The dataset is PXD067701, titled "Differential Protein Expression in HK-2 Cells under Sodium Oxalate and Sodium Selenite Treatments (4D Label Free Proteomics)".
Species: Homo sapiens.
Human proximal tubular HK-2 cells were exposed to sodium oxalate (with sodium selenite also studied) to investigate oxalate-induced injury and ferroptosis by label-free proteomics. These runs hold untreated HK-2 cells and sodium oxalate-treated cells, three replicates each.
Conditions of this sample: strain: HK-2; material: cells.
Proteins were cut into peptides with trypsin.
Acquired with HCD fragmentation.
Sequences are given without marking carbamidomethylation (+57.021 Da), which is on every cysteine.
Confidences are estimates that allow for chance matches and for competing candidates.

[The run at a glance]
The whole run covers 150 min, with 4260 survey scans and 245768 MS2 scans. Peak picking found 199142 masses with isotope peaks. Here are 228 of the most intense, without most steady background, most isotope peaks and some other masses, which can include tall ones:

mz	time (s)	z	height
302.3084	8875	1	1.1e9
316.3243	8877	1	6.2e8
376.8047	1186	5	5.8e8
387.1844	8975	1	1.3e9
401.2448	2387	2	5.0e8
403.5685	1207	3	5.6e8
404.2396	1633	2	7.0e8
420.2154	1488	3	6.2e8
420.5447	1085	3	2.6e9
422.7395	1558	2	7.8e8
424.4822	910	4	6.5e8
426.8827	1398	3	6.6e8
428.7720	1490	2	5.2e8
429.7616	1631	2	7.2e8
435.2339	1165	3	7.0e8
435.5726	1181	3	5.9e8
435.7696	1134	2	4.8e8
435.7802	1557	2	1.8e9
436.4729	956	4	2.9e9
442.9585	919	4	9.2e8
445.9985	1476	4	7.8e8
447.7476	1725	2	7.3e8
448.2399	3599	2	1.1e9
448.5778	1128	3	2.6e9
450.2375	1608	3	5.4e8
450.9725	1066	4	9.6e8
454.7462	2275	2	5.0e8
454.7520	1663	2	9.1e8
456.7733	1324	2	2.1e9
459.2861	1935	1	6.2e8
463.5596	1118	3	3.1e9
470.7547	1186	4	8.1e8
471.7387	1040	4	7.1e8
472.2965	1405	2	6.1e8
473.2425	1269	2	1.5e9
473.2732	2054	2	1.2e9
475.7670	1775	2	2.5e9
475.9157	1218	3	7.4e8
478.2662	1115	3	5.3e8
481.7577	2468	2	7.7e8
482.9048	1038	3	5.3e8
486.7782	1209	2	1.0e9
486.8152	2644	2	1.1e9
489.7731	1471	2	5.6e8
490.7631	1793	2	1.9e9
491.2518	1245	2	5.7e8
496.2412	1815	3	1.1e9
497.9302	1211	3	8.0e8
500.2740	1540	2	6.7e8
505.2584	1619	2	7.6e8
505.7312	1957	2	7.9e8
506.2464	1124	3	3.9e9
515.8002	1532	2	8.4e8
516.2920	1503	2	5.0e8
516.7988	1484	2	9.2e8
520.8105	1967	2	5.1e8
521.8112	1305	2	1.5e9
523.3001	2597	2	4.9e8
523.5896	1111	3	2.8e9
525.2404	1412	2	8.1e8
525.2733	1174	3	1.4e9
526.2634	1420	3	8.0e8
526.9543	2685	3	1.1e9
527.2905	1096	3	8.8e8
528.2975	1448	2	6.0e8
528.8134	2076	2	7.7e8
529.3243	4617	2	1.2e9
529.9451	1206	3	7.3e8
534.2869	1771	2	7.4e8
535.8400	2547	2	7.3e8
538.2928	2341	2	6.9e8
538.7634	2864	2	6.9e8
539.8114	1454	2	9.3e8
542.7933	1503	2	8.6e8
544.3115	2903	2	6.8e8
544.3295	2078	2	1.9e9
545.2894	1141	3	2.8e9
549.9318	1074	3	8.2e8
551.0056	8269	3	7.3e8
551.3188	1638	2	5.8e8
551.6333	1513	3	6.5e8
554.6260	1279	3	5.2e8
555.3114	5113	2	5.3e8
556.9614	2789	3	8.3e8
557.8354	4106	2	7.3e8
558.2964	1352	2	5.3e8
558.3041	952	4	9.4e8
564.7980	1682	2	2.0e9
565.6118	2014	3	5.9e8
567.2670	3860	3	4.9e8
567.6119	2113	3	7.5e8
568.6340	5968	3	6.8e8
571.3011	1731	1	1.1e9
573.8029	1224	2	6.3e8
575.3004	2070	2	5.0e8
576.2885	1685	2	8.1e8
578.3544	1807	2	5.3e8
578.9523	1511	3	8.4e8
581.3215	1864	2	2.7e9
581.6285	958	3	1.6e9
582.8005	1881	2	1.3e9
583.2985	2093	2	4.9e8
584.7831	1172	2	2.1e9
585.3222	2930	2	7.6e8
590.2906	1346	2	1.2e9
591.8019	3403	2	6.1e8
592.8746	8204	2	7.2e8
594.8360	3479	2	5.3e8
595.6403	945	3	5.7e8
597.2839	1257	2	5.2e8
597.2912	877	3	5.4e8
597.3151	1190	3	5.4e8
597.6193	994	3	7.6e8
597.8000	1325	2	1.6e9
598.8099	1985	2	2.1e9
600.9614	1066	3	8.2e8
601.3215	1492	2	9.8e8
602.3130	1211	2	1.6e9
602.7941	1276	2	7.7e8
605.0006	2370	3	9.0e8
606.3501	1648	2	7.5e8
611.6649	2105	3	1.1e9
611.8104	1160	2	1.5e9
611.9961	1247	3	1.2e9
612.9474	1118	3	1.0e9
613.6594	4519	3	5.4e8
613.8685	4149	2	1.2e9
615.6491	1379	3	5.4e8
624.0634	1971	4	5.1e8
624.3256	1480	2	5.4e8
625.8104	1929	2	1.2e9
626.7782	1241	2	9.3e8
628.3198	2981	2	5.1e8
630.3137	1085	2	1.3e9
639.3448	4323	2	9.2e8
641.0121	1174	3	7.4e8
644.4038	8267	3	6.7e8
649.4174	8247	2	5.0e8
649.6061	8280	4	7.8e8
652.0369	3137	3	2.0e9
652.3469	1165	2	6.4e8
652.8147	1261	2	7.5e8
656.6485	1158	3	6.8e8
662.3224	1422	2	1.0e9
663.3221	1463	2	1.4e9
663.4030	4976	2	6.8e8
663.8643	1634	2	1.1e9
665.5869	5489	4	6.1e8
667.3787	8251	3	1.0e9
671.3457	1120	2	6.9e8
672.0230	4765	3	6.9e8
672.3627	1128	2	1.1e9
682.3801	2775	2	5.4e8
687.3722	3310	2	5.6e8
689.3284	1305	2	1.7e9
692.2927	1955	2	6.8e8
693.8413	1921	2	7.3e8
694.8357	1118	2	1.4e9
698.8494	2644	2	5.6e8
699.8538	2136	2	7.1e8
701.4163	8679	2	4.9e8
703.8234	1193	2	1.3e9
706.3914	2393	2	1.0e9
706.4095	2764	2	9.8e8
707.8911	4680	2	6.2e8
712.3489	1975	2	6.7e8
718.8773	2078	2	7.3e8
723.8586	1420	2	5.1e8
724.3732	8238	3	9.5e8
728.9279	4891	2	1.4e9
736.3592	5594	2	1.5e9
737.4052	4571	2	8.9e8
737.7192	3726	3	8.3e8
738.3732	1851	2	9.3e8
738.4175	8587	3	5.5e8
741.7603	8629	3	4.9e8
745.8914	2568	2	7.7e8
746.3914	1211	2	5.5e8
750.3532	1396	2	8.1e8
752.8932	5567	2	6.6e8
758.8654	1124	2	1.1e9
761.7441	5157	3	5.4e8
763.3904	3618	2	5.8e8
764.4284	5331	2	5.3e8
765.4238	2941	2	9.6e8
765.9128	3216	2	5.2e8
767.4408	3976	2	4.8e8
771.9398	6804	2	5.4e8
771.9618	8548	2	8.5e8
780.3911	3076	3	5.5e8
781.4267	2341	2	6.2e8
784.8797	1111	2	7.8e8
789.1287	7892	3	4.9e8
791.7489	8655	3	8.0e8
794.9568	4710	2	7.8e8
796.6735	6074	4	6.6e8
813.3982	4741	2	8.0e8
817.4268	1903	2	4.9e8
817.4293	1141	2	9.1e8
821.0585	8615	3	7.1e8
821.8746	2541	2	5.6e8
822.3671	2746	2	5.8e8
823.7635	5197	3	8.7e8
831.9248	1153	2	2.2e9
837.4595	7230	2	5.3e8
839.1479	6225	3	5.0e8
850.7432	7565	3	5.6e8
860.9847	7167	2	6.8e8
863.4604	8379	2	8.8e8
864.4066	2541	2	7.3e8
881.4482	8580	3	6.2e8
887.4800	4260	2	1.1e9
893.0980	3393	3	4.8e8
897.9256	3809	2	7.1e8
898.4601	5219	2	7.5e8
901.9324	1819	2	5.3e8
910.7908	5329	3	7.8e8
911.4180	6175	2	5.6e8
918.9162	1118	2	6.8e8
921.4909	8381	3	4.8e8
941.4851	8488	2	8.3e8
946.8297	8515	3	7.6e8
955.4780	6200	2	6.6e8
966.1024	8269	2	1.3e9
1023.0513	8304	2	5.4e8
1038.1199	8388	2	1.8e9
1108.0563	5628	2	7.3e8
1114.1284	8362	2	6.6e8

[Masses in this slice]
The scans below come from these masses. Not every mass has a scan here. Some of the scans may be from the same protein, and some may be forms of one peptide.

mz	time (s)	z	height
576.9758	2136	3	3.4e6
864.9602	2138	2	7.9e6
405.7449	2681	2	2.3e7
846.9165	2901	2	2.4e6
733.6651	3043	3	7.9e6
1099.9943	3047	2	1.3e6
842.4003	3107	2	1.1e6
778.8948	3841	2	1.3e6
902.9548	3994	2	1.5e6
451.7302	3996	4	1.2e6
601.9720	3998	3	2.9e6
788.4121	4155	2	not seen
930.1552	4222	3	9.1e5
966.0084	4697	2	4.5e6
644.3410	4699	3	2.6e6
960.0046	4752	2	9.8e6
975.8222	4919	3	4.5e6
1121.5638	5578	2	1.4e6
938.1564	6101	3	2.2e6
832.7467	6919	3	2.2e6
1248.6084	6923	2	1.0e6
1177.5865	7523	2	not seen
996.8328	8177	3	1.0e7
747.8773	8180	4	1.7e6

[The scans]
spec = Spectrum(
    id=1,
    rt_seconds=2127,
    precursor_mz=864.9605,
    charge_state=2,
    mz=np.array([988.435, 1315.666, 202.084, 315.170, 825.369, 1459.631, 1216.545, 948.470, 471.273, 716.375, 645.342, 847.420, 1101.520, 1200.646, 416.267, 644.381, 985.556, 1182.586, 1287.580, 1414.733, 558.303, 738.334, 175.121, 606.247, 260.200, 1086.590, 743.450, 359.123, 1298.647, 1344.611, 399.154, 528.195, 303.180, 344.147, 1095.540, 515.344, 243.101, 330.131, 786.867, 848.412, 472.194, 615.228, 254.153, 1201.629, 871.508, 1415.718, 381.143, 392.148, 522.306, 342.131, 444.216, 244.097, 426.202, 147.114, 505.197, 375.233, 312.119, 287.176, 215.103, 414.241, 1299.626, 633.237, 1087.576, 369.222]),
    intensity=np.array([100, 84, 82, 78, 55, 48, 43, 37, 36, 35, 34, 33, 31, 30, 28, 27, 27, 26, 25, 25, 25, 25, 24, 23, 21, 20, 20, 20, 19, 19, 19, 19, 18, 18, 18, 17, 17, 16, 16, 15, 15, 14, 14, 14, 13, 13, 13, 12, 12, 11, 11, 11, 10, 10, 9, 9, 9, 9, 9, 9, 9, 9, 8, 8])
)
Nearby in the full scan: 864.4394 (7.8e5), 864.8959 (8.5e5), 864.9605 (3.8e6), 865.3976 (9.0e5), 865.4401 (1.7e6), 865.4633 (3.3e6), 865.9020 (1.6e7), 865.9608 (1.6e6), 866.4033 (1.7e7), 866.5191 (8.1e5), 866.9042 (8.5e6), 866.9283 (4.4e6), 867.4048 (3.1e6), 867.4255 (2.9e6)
Annotation: y1 +R 175.121, y2 +Q 303.180, y3 +L 416.267, y5 +EV 644.381, y6 +V 743.450, y7 +Q 871.508, y8 +N 985.556, y9 +T 1086.590, y10 +N 1200.646, y11 +D 1315.666, y12 +V 1414.733, b2 +SN 202.084, b3 +L 315.170, b4 +V 414.241, y11-NH3 1298.647, a3 287.176
Ranking: {"SNLVDNTNQVEVLQR": 0.99}
From: ATP-dependent RNA helicase DDX19A (DDX19A, Q9NUU7) (or a close relative)

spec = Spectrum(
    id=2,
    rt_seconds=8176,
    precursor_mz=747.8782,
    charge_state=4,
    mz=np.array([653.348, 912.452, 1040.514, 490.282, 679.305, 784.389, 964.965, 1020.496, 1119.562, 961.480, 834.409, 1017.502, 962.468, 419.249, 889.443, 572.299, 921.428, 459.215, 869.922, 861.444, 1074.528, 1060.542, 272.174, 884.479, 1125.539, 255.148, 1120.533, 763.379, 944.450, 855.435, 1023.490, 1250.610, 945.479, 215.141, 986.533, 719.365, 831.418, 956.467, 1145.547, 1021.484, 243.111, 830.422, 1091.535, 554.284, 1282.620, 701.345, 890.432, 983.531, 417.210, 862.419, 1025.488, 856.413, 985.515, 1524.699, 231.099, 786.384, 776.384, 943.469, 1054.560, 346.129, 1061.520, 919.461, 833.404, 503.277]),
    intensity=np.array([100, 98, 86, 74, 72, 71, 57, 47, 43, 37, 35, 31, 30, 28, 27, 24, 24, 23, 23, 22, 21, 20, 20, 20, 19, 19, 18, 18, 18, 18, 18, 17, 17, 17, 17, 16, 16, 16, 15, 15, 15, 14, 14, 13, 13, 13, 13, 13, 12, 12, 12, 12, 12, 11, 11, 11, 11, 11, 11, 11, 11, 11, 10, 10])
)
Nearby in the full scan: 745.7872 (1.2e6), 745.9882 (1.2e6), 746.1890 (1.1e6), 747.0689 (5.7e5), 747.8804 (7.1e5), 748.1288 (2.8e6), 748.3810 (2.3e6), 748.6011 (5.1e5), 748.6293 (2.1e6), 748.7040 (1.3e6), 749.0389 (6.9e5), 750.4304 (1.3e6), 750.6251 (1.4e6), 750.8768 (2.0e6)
Annotation: y2 +PR 272.174, y3 +F 419.249, y4 +A 490.282, y5 +Y 653.348, y6 +M 784.389, y7 +A 855.435, y8 +G 912.452, y9 +Q 1040.514, y17++ 964.965, b2 +LT 215.141, b4 +ED 459.215, b5 +L 572.299, b6 +F 719.365, b7 +N 833.404, b8 +Q 961.480, b9 +V 1060.542, b15++ 869.922, y2-NH3 255.148, y9-NH3 1023.490, y17-NH3++ 956.467, b5-H2O 554.284, b8-H2O 943.469, b8-NH3 944.450, internal-TE 231.099, internal-NQ 243.111, internal-TED 346.129, internal-PGIHCN 679.305
Ranking: {"LTEDLFNQVPGIHCNPLQGAMYAFPR": 0.99}
From: Alanine aminotransferase 2 (GPT2, Q8TD30)

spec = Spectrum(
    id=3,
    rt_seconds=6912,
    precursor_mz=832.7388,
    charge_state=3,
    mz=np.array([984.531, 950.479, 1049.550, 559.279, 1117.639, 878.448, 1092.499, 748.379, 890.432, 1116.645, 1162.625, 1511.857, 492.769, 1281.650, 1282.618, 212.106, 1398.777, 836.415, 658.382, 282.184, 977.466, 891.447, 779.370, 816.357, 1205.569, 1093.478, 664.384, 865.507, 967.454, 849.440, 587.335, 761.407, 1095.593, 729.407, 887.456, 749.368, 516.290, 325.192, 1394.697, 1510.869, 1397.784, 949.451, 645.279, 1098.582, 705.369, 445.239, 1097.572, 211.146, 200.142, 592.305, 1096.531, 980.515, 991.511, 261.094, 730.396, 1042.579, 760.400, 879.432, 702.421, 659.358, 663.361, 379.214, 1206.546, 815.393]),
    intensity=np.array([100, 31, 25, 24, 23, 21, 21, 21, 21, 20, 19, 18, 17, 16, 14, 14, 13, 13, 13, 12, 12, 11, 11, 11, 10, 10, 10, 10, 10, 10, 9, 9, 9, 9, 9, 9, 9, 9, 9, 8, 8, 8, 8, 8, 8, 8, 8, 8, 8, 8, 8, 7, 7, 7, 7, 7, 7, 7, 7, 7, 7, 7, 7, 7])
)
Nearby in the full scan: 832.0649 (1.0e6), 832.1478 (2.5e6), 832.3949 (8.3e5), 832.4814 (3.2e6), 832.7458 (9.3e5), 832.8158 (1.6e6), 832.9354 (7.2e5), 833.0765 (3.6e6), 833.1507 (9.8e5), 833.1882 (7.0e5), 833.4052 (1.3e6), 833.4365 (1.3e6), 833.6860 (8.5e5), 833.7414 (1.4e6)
Annotation: y5 559.279, y8 +PSF 890.432, y9 +S 977.466, y10 +D 1092.499, y11 +L 1205.569, b8 967.454, b8-H2O 949.451, a2 200.142
Ranking: {"QVMALCTYPNLLDSPSFPEDAK": 0.90}
From: Alanine aminotransferase 2 (GPT2, Q8TD30)

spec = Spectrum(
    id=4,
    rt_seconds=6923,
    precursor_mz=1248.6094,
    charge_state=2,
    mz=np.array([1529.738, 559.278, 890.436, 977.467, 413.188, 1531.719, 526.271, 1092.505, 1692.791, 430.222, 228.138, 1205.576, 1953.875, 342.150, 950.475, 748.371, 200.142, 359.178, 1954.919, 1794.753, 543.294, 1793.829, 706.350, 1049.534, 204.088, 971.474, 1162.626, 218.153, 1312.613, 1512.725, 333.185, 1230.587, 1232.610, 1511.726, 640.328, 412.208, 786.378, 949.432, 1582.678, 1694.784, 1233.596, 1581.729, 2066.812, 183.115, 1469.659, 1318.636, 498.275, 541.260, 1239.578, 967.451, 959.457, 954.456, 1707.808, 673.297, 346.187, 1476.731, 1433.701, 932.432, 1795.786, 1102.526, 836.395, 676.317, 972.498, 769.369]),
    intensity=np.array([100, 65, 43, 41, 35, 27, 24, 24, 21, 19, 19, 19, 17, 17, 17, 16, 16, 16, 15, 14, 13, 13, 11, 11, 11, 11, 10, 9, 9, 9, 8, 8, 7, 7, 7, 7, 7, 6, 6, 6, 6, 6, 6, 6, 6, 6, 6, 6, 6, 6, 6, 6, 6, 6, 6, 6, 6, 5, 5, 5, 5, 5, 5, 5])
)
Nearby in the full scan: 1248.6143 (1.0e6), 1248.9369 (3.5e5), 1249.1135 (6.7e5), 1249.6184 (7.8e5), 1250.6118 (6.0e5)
Same neutral mass as scan 3, in a different charge state and at about the same time. The peaks in common include scan 3's b8, y5, y8, y9, y10 and y11.
Annotation: y2 +AK 218.153, y3 +D 333.185, y5 +PE 559.278, y6 +F 706.350, y8 +PS 890.436, y9 +S 977.467, y10 +D 1092.505, y11 +L 1205.576, y12 +L 1318.636, y14 +PN 1529.738, y15 +Y 1692.791, y16 +T 1793.829, y17 +C 1953.875, b2 +QV 228.138, b3 +M 359.178, b4 +A 430.222, b5 +L 543.294, b8 +CTY 967.451, y5-H2O 541.260, y9-H2O 959.457, y14-H2O 1511.726, y14-NH3 1512.725, b3-NH3 342.150, b4-H2O 412.208, b4-NH3 413.188, b5-NH3 526.271, b7-H2O 786.378, b8-H2O 949.432, a2 200.142, precursor-H2O++ 1239.578
Ranking: {"QVMALCTYPNLLDSPSFPEDAK": 0.99}
From: Alanine aminotransferase 2 (GPT2, Q8TD30)

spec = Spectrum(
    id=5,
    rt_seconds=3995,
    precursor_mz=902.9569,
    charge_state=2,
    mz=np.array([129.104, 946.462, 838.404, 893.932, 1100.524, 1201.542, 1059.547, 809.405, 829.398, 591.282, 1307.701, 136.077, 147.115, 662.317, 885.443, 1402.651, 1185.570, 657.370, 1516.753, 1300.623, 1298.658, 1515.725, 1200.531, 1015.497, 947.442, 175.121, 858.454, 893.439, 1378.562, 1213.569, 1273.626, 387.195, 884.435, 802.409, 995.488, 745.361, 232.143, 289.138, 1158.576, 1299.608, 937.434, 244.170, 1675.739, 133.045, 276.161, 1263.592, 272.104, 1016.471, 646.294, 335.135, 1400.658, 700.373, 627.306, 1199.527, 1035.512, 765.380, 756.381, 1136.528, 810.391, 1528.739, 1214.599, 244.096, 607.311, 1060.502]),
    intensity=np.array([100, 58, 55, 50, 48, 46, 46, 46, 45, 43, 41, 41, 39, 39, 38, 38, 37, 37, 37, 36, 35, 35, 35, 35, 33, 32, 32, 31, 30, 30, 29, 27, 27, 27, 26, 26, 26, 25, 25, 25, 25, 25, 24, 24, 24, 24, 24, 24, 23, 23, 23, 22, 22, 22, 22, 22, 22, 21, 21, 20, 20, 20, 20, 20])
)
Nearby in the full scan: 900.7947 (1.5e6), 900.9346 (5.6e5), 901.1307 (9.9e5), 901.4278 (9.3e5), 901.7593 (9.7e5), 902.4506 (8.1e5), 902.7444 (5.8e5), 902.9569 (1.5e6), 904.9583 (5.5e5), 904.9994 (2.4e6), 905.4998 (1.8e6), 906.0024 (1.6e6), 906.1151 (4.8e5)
Annotation: y1 +K 147.115, y2 +E 276.161, y4 +WE 591.282, y5 +A 662.317, y6 +F 809.405, y7 +H 946.462, y8 +I 1059.547, y9 +V 1158.576, y10 +D 1273.626, y11 +E 1402.651, y12 +I 1515.725, y13++ +C 838.404, b2 +KC 289.138, b5 +IED 646.294, b6 +V 745.361, b7 +I 858.454, b8 +H 995.488, b10++ +FA 607.311, b12 +WE 1528.739, b13++ +E 829.398, y1-H2O 129.104, y3-H2O 387.195, b2-NH3 272.104, precursor-H2O++ 893.439, precursor-NH3++ 893.932, immonium C(cam) 133.045
Ranking: {"KCIEDVIHFAWEEK isolated at M+1": 0.99}
From: Alanine aminotransferase 2 (GPT2, Q8TD30)

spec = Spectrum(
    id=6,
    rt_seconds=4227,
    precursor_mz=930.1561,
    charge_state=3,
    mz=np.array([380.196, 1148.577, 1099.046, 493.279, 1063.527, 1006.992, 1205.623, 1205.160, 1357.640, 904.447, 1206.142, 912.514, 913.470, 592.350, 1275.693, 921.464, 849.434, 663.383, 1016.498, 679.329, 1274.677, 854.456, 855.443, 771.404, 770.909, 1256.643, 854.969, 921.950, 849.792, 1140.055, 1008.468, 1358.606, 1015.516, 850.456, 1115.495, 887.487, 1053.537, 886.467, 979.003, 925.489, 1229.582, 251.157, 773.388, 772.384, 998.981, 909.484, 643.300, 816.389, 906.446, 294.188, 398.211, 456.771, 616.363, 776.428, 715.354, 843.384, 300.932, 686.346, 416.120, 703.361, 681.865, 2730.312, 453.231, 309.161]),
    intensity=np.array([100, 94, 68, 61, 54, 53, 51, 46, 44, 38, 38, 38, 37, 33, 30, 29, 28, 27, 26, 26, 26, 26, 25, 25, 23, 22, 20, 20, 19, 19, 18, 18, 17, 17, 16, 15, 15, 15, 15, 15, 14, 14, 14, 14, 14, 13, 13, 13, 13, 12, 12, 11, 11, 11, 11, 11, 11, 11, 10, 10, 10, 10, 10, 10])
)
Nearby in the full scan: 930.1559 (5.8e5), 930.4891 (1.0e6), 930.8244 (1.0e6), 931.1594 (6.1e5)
Annotation: y8++ 456.771, y13++ 770.909, y16++ +EGD 921.464, y18++ +GN 1006.992, y19++ +L 1063.527, y20++ +A 1099.046, y21++ +V 1148.577, y23+++ +HI 849.434, b3 +(+42.01)-SIH 380.196, b4 +I 493.279, b5 +V 592.350, b6 +A 663.383, y11-H2O 1274.677, y21-NH3++ 1140.055, y13++ 13C 771.404
Ranking: {"(+42.01)-SIHIVALGNEGDTFHQDNRPSGLIR": 0.90}
From: Rho-related BTB domain-containing protein 3 (RHOBTB3, O94955)

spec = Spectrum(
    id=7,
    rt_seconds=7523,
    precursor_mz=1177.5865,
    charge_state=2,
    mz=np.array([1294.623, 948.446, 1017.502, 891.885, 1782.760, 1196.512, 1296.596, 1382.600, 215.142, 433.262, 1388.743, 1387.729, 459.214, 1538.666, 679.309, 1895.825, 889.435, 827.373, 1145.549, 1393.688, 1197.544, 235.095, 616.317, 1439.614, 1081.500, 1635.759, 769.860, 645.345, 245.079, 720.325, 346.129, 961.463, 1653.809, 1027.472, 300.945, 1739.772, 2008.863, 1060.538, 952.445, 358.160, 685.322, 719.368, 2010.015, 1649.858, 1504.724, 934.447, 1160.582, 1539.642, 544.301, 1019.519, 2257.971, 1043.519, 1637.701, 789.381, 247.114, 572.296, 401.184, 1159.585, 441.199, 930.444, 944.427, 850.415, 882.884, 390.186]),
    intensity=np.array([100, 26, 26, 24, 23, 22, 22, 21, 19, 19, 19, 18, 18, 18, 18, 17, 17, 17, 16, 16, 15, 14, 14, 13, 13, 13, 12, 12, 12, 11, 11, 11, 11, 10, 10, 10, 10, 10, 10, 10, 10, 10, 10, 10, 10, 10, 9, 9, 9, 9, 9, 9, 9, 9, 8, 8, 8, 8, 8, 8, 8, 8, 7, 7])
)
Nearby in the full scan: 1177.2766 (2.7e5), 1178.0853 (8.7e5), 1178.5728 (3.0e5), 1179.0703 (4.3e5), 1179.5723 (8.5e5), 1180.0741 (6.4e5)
Against scan 2, this peptide measures about 634.33 Da lighter. Shared peaks include that scan's b2, b4, b5, b6, b8 and b9.
Annotation: y6 616.317, y9 +HCN 1027.472, y11 +GI 1197.544, y12 +P 1294.623, y13 +V 1393.688, y15 +NQ 1635.759, b2 +LT 215.142, b4 +ED 459.214, b5 +L 572.296, b6 +F 719.368, b8 +NQ 961.463, b9 +V 1060.538, y14-NH3 1504.724, b4-H2O 441.199, b8-NH3 944.427, b9-NH3 1043.519, a5 544.301, internal-TED 346.129
Ranking: {"LTEDLFNQVPGIHCNPLQGAM": 0.90}
From: Alanine aminotransferase 2 (GPT2, Q8TD30)

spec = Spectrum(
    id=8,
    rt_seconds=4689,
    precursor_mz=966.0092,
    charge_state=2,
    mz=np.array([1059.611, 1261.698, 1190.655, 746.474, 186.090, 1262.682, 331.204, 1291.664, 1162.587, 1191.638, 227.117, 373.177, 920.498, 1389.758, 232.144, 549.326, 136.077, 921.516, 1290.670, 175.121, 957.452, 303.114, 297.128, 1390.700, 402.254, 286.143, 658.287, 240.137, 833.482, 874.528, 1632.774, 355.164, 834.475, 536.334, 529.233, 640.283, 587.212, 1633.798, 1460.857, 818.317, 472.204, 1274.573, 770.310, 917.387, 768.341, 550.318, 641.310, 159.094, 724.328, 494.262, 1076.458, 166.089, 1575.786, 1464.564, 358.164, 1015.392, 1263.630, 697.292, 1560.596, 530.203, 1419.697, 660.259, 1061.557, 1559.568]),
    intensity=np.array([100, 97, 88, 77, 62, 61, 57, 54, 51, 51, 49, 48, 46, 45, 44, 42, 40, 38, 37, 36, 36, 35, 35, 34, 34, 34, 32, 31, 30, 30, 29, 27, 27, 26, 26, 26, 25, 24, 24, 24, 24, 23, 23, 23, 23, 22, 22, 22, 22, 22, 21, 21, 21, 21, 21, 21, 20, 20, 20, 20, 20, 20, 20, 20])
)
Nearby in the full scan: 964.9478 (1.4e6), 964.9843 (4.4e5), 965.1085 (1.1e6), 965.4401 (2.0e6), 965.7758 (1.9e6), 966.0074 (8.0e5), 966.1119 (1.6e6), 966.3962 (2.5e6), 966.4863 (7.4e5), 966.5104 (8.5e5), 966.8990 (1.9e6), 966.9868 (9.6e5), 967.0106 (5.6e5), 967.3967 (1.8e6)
Annotation: y1 +R 175.121, y4 +TFL 536.334, y6 +PI 746.474, y7 +Q 874.528, y9 +GQ 1059.611, y10 +M 1190.655, y11 +A 1261.698, y12 +Q 1389.758, y14 +DA 1575.786, b2 +AN 186.090, b8-NH3 724.328
Ranking: {"ANIGDAQAMGQQPITFLR": 0.90}
From: Alanine aminotransferase 2 (GPT2, Q8TD30)

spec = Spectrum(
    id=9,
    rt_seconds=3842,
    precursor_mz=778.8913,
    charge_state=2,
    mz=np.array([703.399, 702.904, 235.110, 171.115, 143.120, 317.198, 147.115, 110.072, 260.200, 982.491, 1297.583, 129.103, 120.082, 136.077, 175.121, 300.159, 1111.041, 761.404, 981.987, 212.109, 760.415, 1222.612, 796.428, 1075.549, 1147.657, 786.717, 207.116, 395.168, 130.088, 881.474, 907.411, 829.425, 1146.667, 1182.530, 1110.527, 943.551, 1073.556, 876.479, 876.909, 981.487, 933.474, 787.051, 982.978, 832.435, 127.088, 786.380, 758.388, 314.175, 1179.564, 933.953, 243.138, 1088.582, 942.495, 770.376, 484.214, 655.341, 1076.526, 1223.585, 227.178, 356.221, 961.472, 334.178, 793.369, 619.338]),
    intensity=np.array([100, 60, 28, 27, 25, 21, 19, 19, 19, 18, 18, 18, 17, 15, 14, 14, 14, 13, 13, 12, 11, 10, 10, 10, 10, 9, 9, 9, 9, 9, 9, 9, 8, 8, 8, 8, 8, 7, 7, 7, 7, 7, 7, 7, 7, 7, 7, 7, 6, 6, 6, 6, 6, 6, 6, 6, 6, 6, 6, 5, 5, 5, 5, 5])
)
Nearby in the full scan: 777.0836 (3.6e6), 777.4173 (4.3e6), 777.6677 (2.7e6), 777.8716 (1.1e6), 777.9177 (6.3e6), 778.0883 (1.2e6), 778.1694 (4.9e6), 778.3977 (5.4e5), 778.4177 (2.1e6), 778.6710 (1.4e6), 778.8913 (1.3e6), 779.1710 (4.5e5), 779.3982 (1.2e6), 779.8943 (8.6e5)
Annotation: y1 +K 147.115, y2 +L 260.200, y8 832.435, y9 +E 961.472, y10 +N(+0.98) 1076.526, y11 +F 1223.585, b2 +YA 235.110, b3 +V 334.178, b12 1297.583, y1-H2O 129.103, y1-NH3 130.088, a2 207.116, precursor-NH3++ 770.376, internal-LAE 314.175, immonium F 120.082, immonium Y 136.077
Ranking: {"YAVFN(+0.98)EDGSLAELK": 0.90}
From: DNA polymerase epsilon catalytic subunit A (POLE, Q07864)

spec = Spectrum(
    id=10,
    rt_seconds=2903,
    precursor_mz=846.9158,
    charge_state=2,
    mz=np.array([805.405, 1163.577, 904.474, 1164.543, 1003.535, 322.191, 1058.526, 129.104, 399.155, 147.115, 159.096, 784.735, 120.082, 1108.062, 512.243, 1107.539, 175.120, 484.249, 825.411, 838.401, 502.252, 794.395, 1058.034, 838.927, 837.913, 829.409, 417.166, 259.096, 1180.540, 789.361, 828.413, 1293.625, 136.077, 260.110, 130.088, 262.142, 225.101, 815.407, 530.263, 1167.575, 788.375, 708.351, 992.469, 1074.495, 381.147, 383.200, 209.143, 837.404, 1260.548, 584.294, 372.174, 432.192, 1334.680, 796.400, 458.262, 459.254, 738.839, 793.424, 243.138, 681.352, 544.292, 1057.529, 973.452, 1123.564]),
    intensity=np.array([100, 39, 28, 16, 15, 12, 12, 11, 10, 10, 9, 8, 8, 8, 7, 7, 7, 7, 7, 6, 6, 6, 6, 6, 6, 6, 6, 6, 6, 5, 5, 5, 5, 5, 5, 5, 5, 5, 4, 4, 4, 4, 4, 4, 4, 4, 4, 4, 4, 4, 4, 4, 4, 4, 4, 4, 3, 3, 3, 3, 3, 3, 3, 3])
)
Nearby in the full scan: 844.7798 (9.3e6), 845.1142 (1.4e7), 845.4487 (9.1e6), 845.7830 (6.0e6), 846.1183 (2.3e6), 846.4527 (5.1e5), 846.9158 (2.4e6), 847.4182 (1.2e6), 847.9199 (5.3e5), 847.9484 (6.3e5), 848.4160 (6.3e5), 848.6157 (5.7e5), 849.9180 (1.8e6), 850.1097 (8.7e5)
Annotation: y1 +R 175.120, y7 708.351, y8 +P 805.405, y9 +V 904.474, y10 +V 1003.535, y11 +C 1163.577, b2 +EE 259.096, b4 +TG 417.166, b7 +ICV 789.361, y8-NH3 788.375, b4-H2O 399.155, b5-H2O 512.243, precursor-H2O++ 837.913, precursor-NH3++ 838.401, internal-CV 260.110, immonium F 120.082
Ranking: {"EETGICVVPGSGFGQR": 0.99}
From: Alanine aminotransferase 2 (GPT2, Q8TD30) (or a close relative)

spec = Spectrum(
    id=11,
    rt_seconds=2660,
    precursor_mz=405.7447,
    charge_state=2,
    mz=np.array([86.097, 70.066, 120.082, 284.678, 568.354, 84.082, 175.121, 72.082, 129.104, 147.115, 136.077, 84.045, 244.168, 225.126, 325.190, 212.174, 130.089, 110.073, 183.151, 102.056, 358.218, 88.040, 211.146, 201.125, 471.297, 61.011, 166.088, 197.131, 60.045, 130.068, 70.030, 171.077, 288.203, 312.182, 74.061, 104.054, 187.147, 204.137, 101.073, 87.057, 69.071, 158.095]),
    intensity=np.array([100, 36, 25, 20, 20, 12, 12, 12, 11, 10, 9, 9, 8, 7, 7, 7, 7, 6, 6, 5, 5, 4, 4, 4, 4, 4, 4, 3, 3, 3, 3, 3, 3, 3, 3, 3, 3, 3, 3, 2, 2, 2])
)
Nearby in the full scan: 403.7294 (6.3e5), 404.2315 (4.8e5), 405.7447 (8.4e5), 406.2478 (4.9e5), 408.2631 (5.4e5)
Annotation: nothing assigned
Ranking: unknown

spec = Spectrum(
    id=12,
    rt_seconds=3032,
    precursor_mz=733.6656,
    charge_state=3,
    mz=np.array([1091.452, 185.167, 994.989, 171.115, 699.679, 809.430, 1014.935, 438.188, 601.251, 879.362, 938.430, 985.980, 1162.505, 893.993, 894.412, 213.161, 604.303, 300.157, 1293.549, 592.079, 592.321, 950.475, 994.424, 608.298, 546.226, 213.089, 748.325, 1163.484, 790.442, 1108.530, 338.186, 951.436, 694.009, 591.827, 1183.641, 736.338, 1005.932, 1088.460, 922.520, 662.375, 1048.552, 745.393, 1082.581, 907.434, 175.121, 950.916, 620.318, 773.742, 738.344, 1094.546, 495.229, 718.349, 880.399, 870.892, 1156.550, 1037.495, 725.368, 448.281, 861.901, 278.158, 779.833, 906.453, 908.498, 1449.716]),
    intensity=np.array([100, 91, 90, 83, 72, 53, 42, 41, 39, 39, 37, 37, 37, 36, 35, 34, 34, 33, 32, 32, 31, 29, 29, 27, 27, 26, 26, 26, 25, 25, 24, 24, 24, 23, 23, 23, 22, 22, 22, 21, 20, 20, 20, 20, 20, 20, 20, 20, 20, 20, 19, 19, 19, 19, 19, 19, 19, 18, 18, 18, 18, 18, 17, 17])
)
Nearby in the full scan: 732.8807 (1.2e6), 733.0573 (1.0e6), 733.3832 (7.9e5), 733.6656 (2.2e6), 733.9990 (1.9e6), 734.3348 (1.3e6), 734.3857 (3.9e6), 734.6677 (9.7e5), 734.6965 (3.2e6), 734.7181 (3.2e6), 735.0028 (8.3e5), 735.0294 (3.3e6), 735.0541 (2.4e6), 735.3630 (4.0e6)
Annotation: y2 +MK 278.158, y3 +C 438.188, y4 +Y 601.251, y5 +F 748.325, y6 +M 879.362, y8 +PD 1091.452, y8++ 546.226, y12++ 779.833, y17++ 1014.935, b2 +AV 171.115, b3 +E 300.157, b9 906.453, b10 +M 1037.495, b11 +A 1108.530, y17-H2O++ 1005.932
Ranking: {"AVEAAQAHQMAPDMFYCMK": 0.99}
From: Alanine aminotransferase 2 (GPT2, Q8TD30)

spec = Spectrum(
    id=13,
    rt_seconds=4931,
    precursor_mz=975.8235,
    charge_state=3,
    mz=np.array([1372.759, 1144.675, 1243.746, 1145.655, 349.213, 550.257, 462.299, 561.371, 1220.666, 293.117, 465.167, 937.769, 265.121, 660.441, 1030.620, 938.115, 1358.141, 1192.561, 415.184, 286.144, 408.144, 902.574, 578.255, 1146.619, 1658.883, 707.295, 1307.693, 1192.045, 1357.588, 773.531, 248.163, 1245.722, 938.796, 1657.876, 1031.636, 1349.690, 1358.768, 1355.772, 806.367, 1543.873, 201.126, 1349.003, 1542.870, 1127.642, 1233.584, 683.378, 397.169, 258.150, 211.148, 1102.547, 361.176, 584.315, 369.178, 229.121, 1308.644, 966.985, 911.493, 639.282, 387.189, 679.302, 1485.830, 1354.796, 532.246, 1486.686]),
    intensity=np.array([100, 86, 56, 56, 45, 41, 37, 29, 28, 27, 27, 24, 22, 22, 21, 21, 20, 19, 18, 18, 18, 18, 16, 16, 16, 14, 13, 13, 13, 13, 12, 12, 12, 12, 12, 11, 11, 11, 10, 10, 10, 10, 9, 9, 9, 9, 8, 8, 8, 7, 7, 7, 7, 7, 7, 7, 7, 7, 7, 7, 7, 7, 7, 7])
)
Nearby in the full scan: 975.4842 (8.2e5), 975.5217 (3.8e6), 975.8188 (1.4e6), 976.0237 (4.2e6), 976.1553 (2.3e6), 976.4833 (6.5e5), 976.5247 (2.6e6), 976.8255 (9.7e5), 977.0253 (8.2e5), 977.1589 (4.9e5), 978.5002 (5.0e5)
Annotation: y11 1220.666, y12 +S 1307.693, b2 +VE 229.121, a2 201.126
Ranking: {"VEPSDRYPQCLCLSPTYELALQTGK": 0.60}
From: ATP-dependent RNA helicase DDX19A (DDX19A, Q9NUU7), if the peptide is right

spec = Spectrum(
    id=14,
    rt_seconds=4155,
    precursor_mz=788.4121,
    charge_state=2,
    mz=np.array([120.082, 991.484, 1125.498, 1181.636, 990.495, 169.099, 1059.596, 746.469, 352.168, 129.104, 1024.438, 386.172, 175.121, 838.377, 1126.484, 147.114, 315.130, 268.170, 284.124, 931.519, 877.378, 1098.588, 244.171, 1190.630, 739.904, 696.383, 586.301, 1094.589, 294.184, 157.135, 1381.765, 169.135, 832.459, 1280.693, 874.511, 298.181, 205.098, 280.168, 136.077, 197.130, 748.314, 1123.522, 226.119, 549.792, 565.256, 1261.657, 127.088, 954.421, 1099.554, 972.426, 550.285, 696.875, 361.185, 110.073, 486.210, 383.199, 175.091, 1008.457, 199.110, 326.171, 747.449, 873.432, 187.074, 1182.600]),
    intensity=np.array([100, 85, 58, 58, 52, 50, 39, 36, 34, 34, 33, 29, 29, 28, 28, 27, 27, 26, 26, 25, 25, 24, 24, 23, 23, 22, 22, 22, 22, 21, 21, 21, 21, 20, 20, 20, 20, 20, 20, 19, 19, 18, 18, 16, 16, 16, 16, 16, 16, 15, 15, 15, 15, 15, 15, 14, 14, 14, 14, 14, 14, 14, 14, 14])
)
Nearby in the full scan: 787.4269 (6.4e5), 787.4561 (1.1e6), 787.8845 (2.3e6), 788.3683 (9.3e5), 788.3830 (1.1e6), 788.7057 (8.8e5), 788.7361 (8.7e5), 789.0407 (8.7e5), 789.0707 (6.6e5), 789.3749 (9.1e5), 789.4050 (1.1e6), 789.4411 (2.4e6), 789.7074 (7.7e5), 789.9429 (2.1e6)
Against scan 8, this peptide measures about 355.19 Da lighter. Recurring here: scan 8's y1, y6, y7, y9 and y10.
Annotation: y1 +R 175.121, y6 746.469, y7 +Q 874.511, y9 +GQ 1059.596, y10 +M 1190.630, y11 +A 1261.657, b2 +DA 187.074, b3 +Q 315.130, b4 +A 386.172, b11-H2O 1123.522, immonium F 120.082
Ranking: {"DAQAMGQQPITFLR": 0.99}
From: Alanine aminotransferase 2 (GPT2, Q8TD30)

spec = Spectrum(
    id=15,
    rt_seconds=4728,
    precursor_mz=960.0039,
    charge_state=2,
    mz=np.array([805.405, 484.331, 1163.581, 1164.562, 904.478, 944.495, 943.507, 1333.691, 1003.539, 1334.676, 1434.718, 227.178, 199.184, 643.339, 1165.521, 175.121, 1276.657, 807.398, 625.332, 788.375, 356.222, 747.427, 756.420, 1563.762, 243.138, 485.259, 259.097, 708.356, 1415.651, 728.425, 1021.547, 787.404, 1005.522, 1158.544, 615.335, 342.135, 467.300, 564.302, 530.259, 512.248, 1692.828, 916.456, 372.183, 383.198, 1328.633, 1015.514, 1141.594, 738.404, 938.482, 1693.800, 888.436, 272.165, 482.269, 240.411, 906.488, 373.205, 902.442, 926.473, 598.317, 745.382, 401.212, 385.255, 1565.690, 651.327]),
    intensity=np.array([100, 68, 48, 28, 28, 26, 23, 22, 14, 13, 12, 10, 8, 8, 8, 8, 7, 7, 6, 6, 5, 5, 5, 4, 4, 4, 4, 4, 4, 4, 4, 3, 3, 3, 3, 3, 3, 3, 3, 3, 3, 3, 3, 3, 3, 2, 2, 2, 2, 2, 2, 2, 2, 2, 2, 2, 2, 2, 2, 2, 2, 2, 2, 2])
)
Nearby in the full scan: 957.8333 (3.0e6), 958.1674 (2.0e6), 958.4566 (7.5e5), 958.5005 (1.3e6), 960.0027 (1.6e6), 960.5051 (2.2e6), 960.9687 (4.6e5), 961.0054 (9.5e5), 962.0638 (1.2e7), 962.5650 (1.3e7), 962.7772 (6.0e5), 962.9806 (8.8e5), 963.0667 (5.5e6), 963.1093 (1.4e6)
Against scan 10, this peptide measures about 226.18 Da heavier. Shared peaks include scan 10's y1, y7, y8, y9, y10 and y11. Shifted by that mass: scan 10's b4 to 643.339 (b6 here), b7 to 1015.514 (b9 here).
Annotation: y1 +R 175.121, y5 564.302, y6 +S 651.327, y7 +G 708.356, y8 +P 805.405, y9 +V 904.478, y10 +V 1003.539, y11 +C 1163.581, y12 +I 1276.657, y13 +G 1333.691, y14 +T 1434.718, y15 +E 1563.762, y16 +E 1692.828, b2 +LL 227.178, b3 +E 356.222, b4 +E 485.259, b6 +TG 643.339, b7 +I 756.420, b8 +C 916.456, b9 +V 1015.514, y8-H2O 787.404, y8-NH3 788.375, b6-H2O 625.332, b7-H2O 738.404, a2 199.184, a7 728.425, internal-LE 243.138, internal-EE 259.097, internal-TGI 272.165, internal-LEE 372.183
Ranking: {"LLEETGICVVPGSGFGQR": 0.99}
From: Alanine aminotransferase 2 (GPT2, Q8TD30) (or a close relative)

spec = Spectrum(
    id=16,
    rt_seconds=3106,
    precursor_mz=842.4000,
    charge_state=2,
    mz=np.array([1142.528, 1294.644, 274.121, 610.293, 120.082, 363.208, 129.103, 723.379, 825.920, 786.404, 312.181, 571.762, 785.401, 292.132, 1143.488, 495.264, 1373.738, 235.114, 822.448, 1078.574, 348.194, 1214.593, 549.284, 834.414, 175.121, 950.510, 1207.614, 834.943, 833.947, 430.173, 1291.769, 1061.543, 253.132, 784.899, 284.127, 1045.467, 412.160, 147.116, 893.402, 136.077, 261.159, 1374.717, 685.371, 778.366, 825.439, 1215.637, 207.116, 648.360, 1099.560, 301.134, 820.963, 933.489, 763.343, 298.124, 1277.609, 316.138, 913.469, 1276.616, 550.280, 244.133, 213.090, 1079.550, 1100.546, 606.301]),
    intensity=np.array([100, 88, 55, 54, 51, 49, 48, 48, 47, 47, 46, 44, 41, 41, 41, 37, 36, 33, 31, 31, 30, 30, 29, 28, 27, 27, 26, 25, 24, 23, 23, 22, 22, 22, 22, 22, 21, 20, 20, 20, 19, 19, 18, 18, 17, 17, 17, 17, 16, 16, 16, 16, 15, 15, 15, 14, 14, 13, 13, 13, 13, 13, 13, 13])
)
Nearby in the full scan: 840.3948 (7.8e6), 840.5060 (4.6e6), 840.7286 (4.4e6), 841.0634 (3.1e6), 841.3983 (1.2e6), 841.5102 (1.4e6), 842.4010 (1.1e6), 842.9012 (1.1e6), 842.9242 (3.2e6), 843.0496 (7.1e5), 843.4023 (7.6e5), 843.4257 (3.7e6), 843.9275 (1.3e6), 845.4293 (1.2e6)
Annotation: y1 +R 175.121, y5 549.284, y6 +V 648.360, y7 +H 785.401, y8 +Q 913.469, y9 +W 1099.560, y9++ 550.280, y10 +D 1214.593, b2 +DP 213.090, b3 +A 284.127, immonium Y 136.077
Ranking: {"DPAWDWQHVGPGYR": 0.90}
From: Nucleolar protein 3 (NOL3, O60936)

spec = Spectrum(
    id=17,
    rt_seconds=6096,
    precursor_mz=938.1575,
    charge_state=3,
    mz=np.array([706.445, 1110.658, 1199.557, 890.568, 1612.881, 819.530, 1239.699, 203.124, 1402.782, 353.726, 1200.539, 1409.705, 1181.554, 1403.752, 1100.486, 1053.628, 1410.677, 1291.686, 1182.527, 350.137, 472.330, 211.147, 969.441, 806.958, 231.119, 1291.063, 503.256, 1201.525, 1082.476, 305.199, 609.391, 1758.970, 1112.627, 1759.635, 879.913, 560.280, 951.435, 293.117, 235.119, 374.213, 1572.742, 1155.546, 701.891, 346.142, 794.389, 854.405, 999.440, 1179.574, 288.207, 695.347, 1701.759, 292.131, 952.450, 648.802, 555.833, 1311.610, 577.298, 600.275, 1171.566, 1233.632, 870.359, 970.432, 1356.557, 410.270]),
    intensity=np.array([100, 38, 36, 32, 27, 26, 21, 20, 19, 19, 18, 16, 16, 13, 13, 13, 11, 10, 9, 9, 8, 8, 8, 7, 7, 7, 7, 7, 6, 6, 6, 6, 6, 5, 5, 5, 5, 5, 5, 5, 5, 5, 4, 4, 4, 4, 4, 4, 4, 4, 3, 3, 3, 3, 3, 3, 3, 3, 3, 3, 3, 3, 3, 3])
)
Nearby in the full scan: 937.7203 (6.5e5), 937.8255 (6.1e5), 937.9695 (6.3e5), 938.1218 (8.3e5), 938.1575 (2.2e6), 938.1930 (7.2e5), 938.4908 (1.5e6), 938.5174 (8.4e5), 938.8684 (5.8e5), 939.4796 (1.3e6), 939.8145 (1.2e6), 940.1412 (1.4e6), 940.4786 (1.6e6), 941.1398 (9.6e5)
Annotation: nothing assigned
Ranking: unidentified

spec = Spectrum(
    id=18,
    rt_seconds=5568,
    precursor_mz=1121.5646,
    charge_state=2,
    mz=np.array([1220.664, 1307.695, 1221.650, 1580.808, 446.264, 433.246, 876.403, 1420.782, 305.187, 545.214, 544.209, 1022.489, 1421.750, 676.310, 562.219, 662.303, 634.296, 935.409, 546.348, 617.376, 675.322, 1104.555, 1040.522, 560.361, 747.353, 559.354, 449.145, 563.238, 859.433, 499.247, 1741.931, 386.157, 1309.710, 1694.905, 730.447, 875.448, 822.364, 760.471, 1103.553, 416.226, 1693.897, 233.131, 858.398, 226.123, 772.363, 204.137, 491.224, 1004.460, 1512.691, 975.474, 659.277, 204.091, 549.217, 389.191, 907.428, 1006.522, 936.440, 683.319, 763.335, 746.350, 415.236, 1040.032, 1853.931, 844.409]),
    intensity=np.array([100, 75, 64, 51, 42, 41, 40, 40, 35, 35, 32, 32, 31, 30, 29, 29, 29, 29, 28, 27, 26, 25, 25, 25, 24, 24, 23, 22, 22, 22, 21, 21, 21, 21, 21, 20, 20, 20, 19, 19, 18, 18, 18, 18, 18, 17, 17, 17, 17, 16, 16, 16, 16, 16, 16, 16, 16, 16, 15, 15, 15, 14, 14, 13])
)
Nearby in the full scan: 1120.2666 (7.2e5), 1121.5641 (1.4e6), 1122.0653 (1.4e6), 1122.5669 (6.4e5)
Annotation: y2 +GK 204.137, y3 +T 305.187, y4 +Q 433.246, y6 +AL 617.376, y7 +L 730.447, y11 1220.664, y12 +S 1307.695, y13 +L 1420.782, y14 +C 1580.808, y15 +L 1693.897, y16 +C 1853.931, y18++ +PQ 1040.032, b3 +YPQ 389.191, b4 +C 549.217, b5 +L 662.303, b7 +CL 935.409, y4-H2O 415.236, a2 233.131, a7 907.428, internal-QCLC 562.219, y15 13C 1694.905
Ranking: {"YPQCLCLSPTYELALQTGK": 0.99}
From: ATP-dependent RNA helicase DDX19A (DDX19A, Q9NUU7) (or a close relative)

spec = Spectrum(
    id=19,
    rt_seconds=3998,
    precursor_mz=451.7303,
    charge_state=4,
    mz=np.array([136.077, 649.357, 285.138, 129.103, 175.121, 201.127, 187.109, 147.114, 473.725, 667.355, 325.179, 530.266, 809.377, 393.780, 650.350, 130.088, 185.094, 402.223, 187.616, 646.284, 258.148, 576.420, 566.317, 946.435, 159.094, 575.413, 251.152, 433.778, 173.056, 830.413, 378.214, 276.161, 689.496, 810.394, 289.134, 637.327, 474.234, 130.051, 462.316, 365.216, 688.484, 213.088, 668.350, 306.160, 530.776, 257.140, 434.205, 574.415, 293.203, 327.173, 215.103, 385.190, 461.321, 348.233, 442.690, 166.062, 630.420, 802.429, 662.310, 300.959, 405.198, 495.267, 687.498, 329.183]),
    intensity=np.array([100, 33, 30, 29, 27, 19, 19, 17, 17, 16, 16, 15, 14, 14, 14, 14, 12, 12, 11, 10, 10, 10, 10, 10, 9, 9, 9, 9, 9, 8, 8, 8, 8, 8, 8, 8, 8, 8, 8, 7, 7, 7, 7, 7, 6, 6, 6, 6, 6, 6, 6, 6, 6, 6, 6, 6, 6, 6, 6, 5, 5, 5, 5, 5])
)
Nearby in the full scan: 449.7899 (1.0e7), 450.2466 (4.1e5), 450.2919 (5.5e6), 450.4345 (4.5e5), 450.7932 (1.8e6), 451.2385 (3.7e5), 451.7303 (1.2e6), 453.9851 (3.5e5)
Annotation: y1 +K 147.114, y3 +EE 405.198, y5 +AW 662.310, y6 +F 809.377, y7 +H 946.435, y7++ 473.725, y8++ +I 530.266, y10++ +DV 637.327, b2 +KC 289.134, b3 +I 402.223, b5 +ED 646.284, y1-H2O 129.103, y1-NH3 130.088, y2-H2O 258.148, b3-NH3 385.190, immonium W 159.094
Ranking: {"KCIEDVIHFAWEEK": 0.99}
From: Alanine aminotransferase 2 (GPT2, Q8TD30)

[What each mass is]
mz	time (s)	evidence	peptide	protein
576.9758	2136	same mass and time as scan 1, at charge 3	SNLVDNTNQVEVLQR	DDX19A (or a close relative)
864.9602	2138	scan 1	SNLVDNTNQVEVLQR	DDX19A (or a close relative)
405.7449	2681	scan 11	not assigned	-
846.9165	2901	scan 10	EETGICVVPGSGFGQR	GPT2 (or a close relative)
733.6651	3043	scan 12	AVEAAQAHQMAPDMFYCMK	GPT2
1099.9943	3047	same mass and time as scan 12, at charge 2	AVEAAQAHQMAPDMFYCMK	GPT2
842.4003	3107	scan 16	DPAWDWQHVGPGYR	NOL3
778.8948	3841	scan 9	YAVFN(+0.98)EDGSLAELK	POLE
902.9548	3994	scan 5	KCIEDVIHFAWEEK isolated at M+1	GPT2
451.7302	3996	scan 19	KCIEDVIHFAWEEK	GPT2
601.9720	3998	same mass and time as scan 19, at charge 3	KCIEDVIHFAWEEK	GPT2
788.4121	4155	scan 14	DAQAMGQQPITFLR	GPT2
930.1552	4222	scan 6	(+42.01)-SIHIVALGNEGDTFHQDNRPSGLIR	RHOBTB3
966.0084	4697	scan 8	ANIGDAQAMGQQPITFLR	GPT2
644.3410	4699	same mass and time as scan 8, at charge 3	ANIGDAQAMGQQPITFLR	GPT2
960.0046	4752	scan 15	LLEETGICVVPGSGFGQR	GPT2 (or a close relative)
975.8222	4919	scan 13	VEPSDRYPQCLCLSPTYELALQTGK (uncertain)	DDX19A, if the peptide is right
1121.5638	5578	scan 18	YPQCLCLSPTYELALQTGK	DDX19A (or a close relative)
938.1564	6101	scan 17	not assigned	-
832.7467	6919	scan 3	QVMALCTYPNLLDSPSFPEDAK	GPT2
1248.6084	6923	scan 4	QVMALCTYPNLLDSPSFPEDAK	GPT2
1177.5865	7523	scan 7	LTEDLFNQVPGIHCNPLQGAM	GPT2
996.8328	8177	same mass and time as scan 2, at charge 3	LTEDLFNQVPGIHCNPLQGAMYAFPR	GPT2
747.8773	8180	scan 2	LTEDLFNQVPGIHCNPLQGAMYAFPR	GPT2

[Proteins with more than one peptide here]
- Scans 1 and 18: 2 peptides of ATP-dependent RNA helicase DDX19A (DDX19A, Q9NUU7). These scans cover residues 67-81 and 161-179 of its 478 residues. Each could also come from a close relative. Scan 13 may belong here too.
- Scans 2, 3, 4, 5, 7, 8, 10, 12, 14, 15 and 19: 9 peptides of Alanine aminotransferase 2 (GPT2, Q8TD30). These scans cover residues 93-132, 280-293, 419-444 and 451-487 of its 523 residues. 2 of the peptides could also come from a close relative.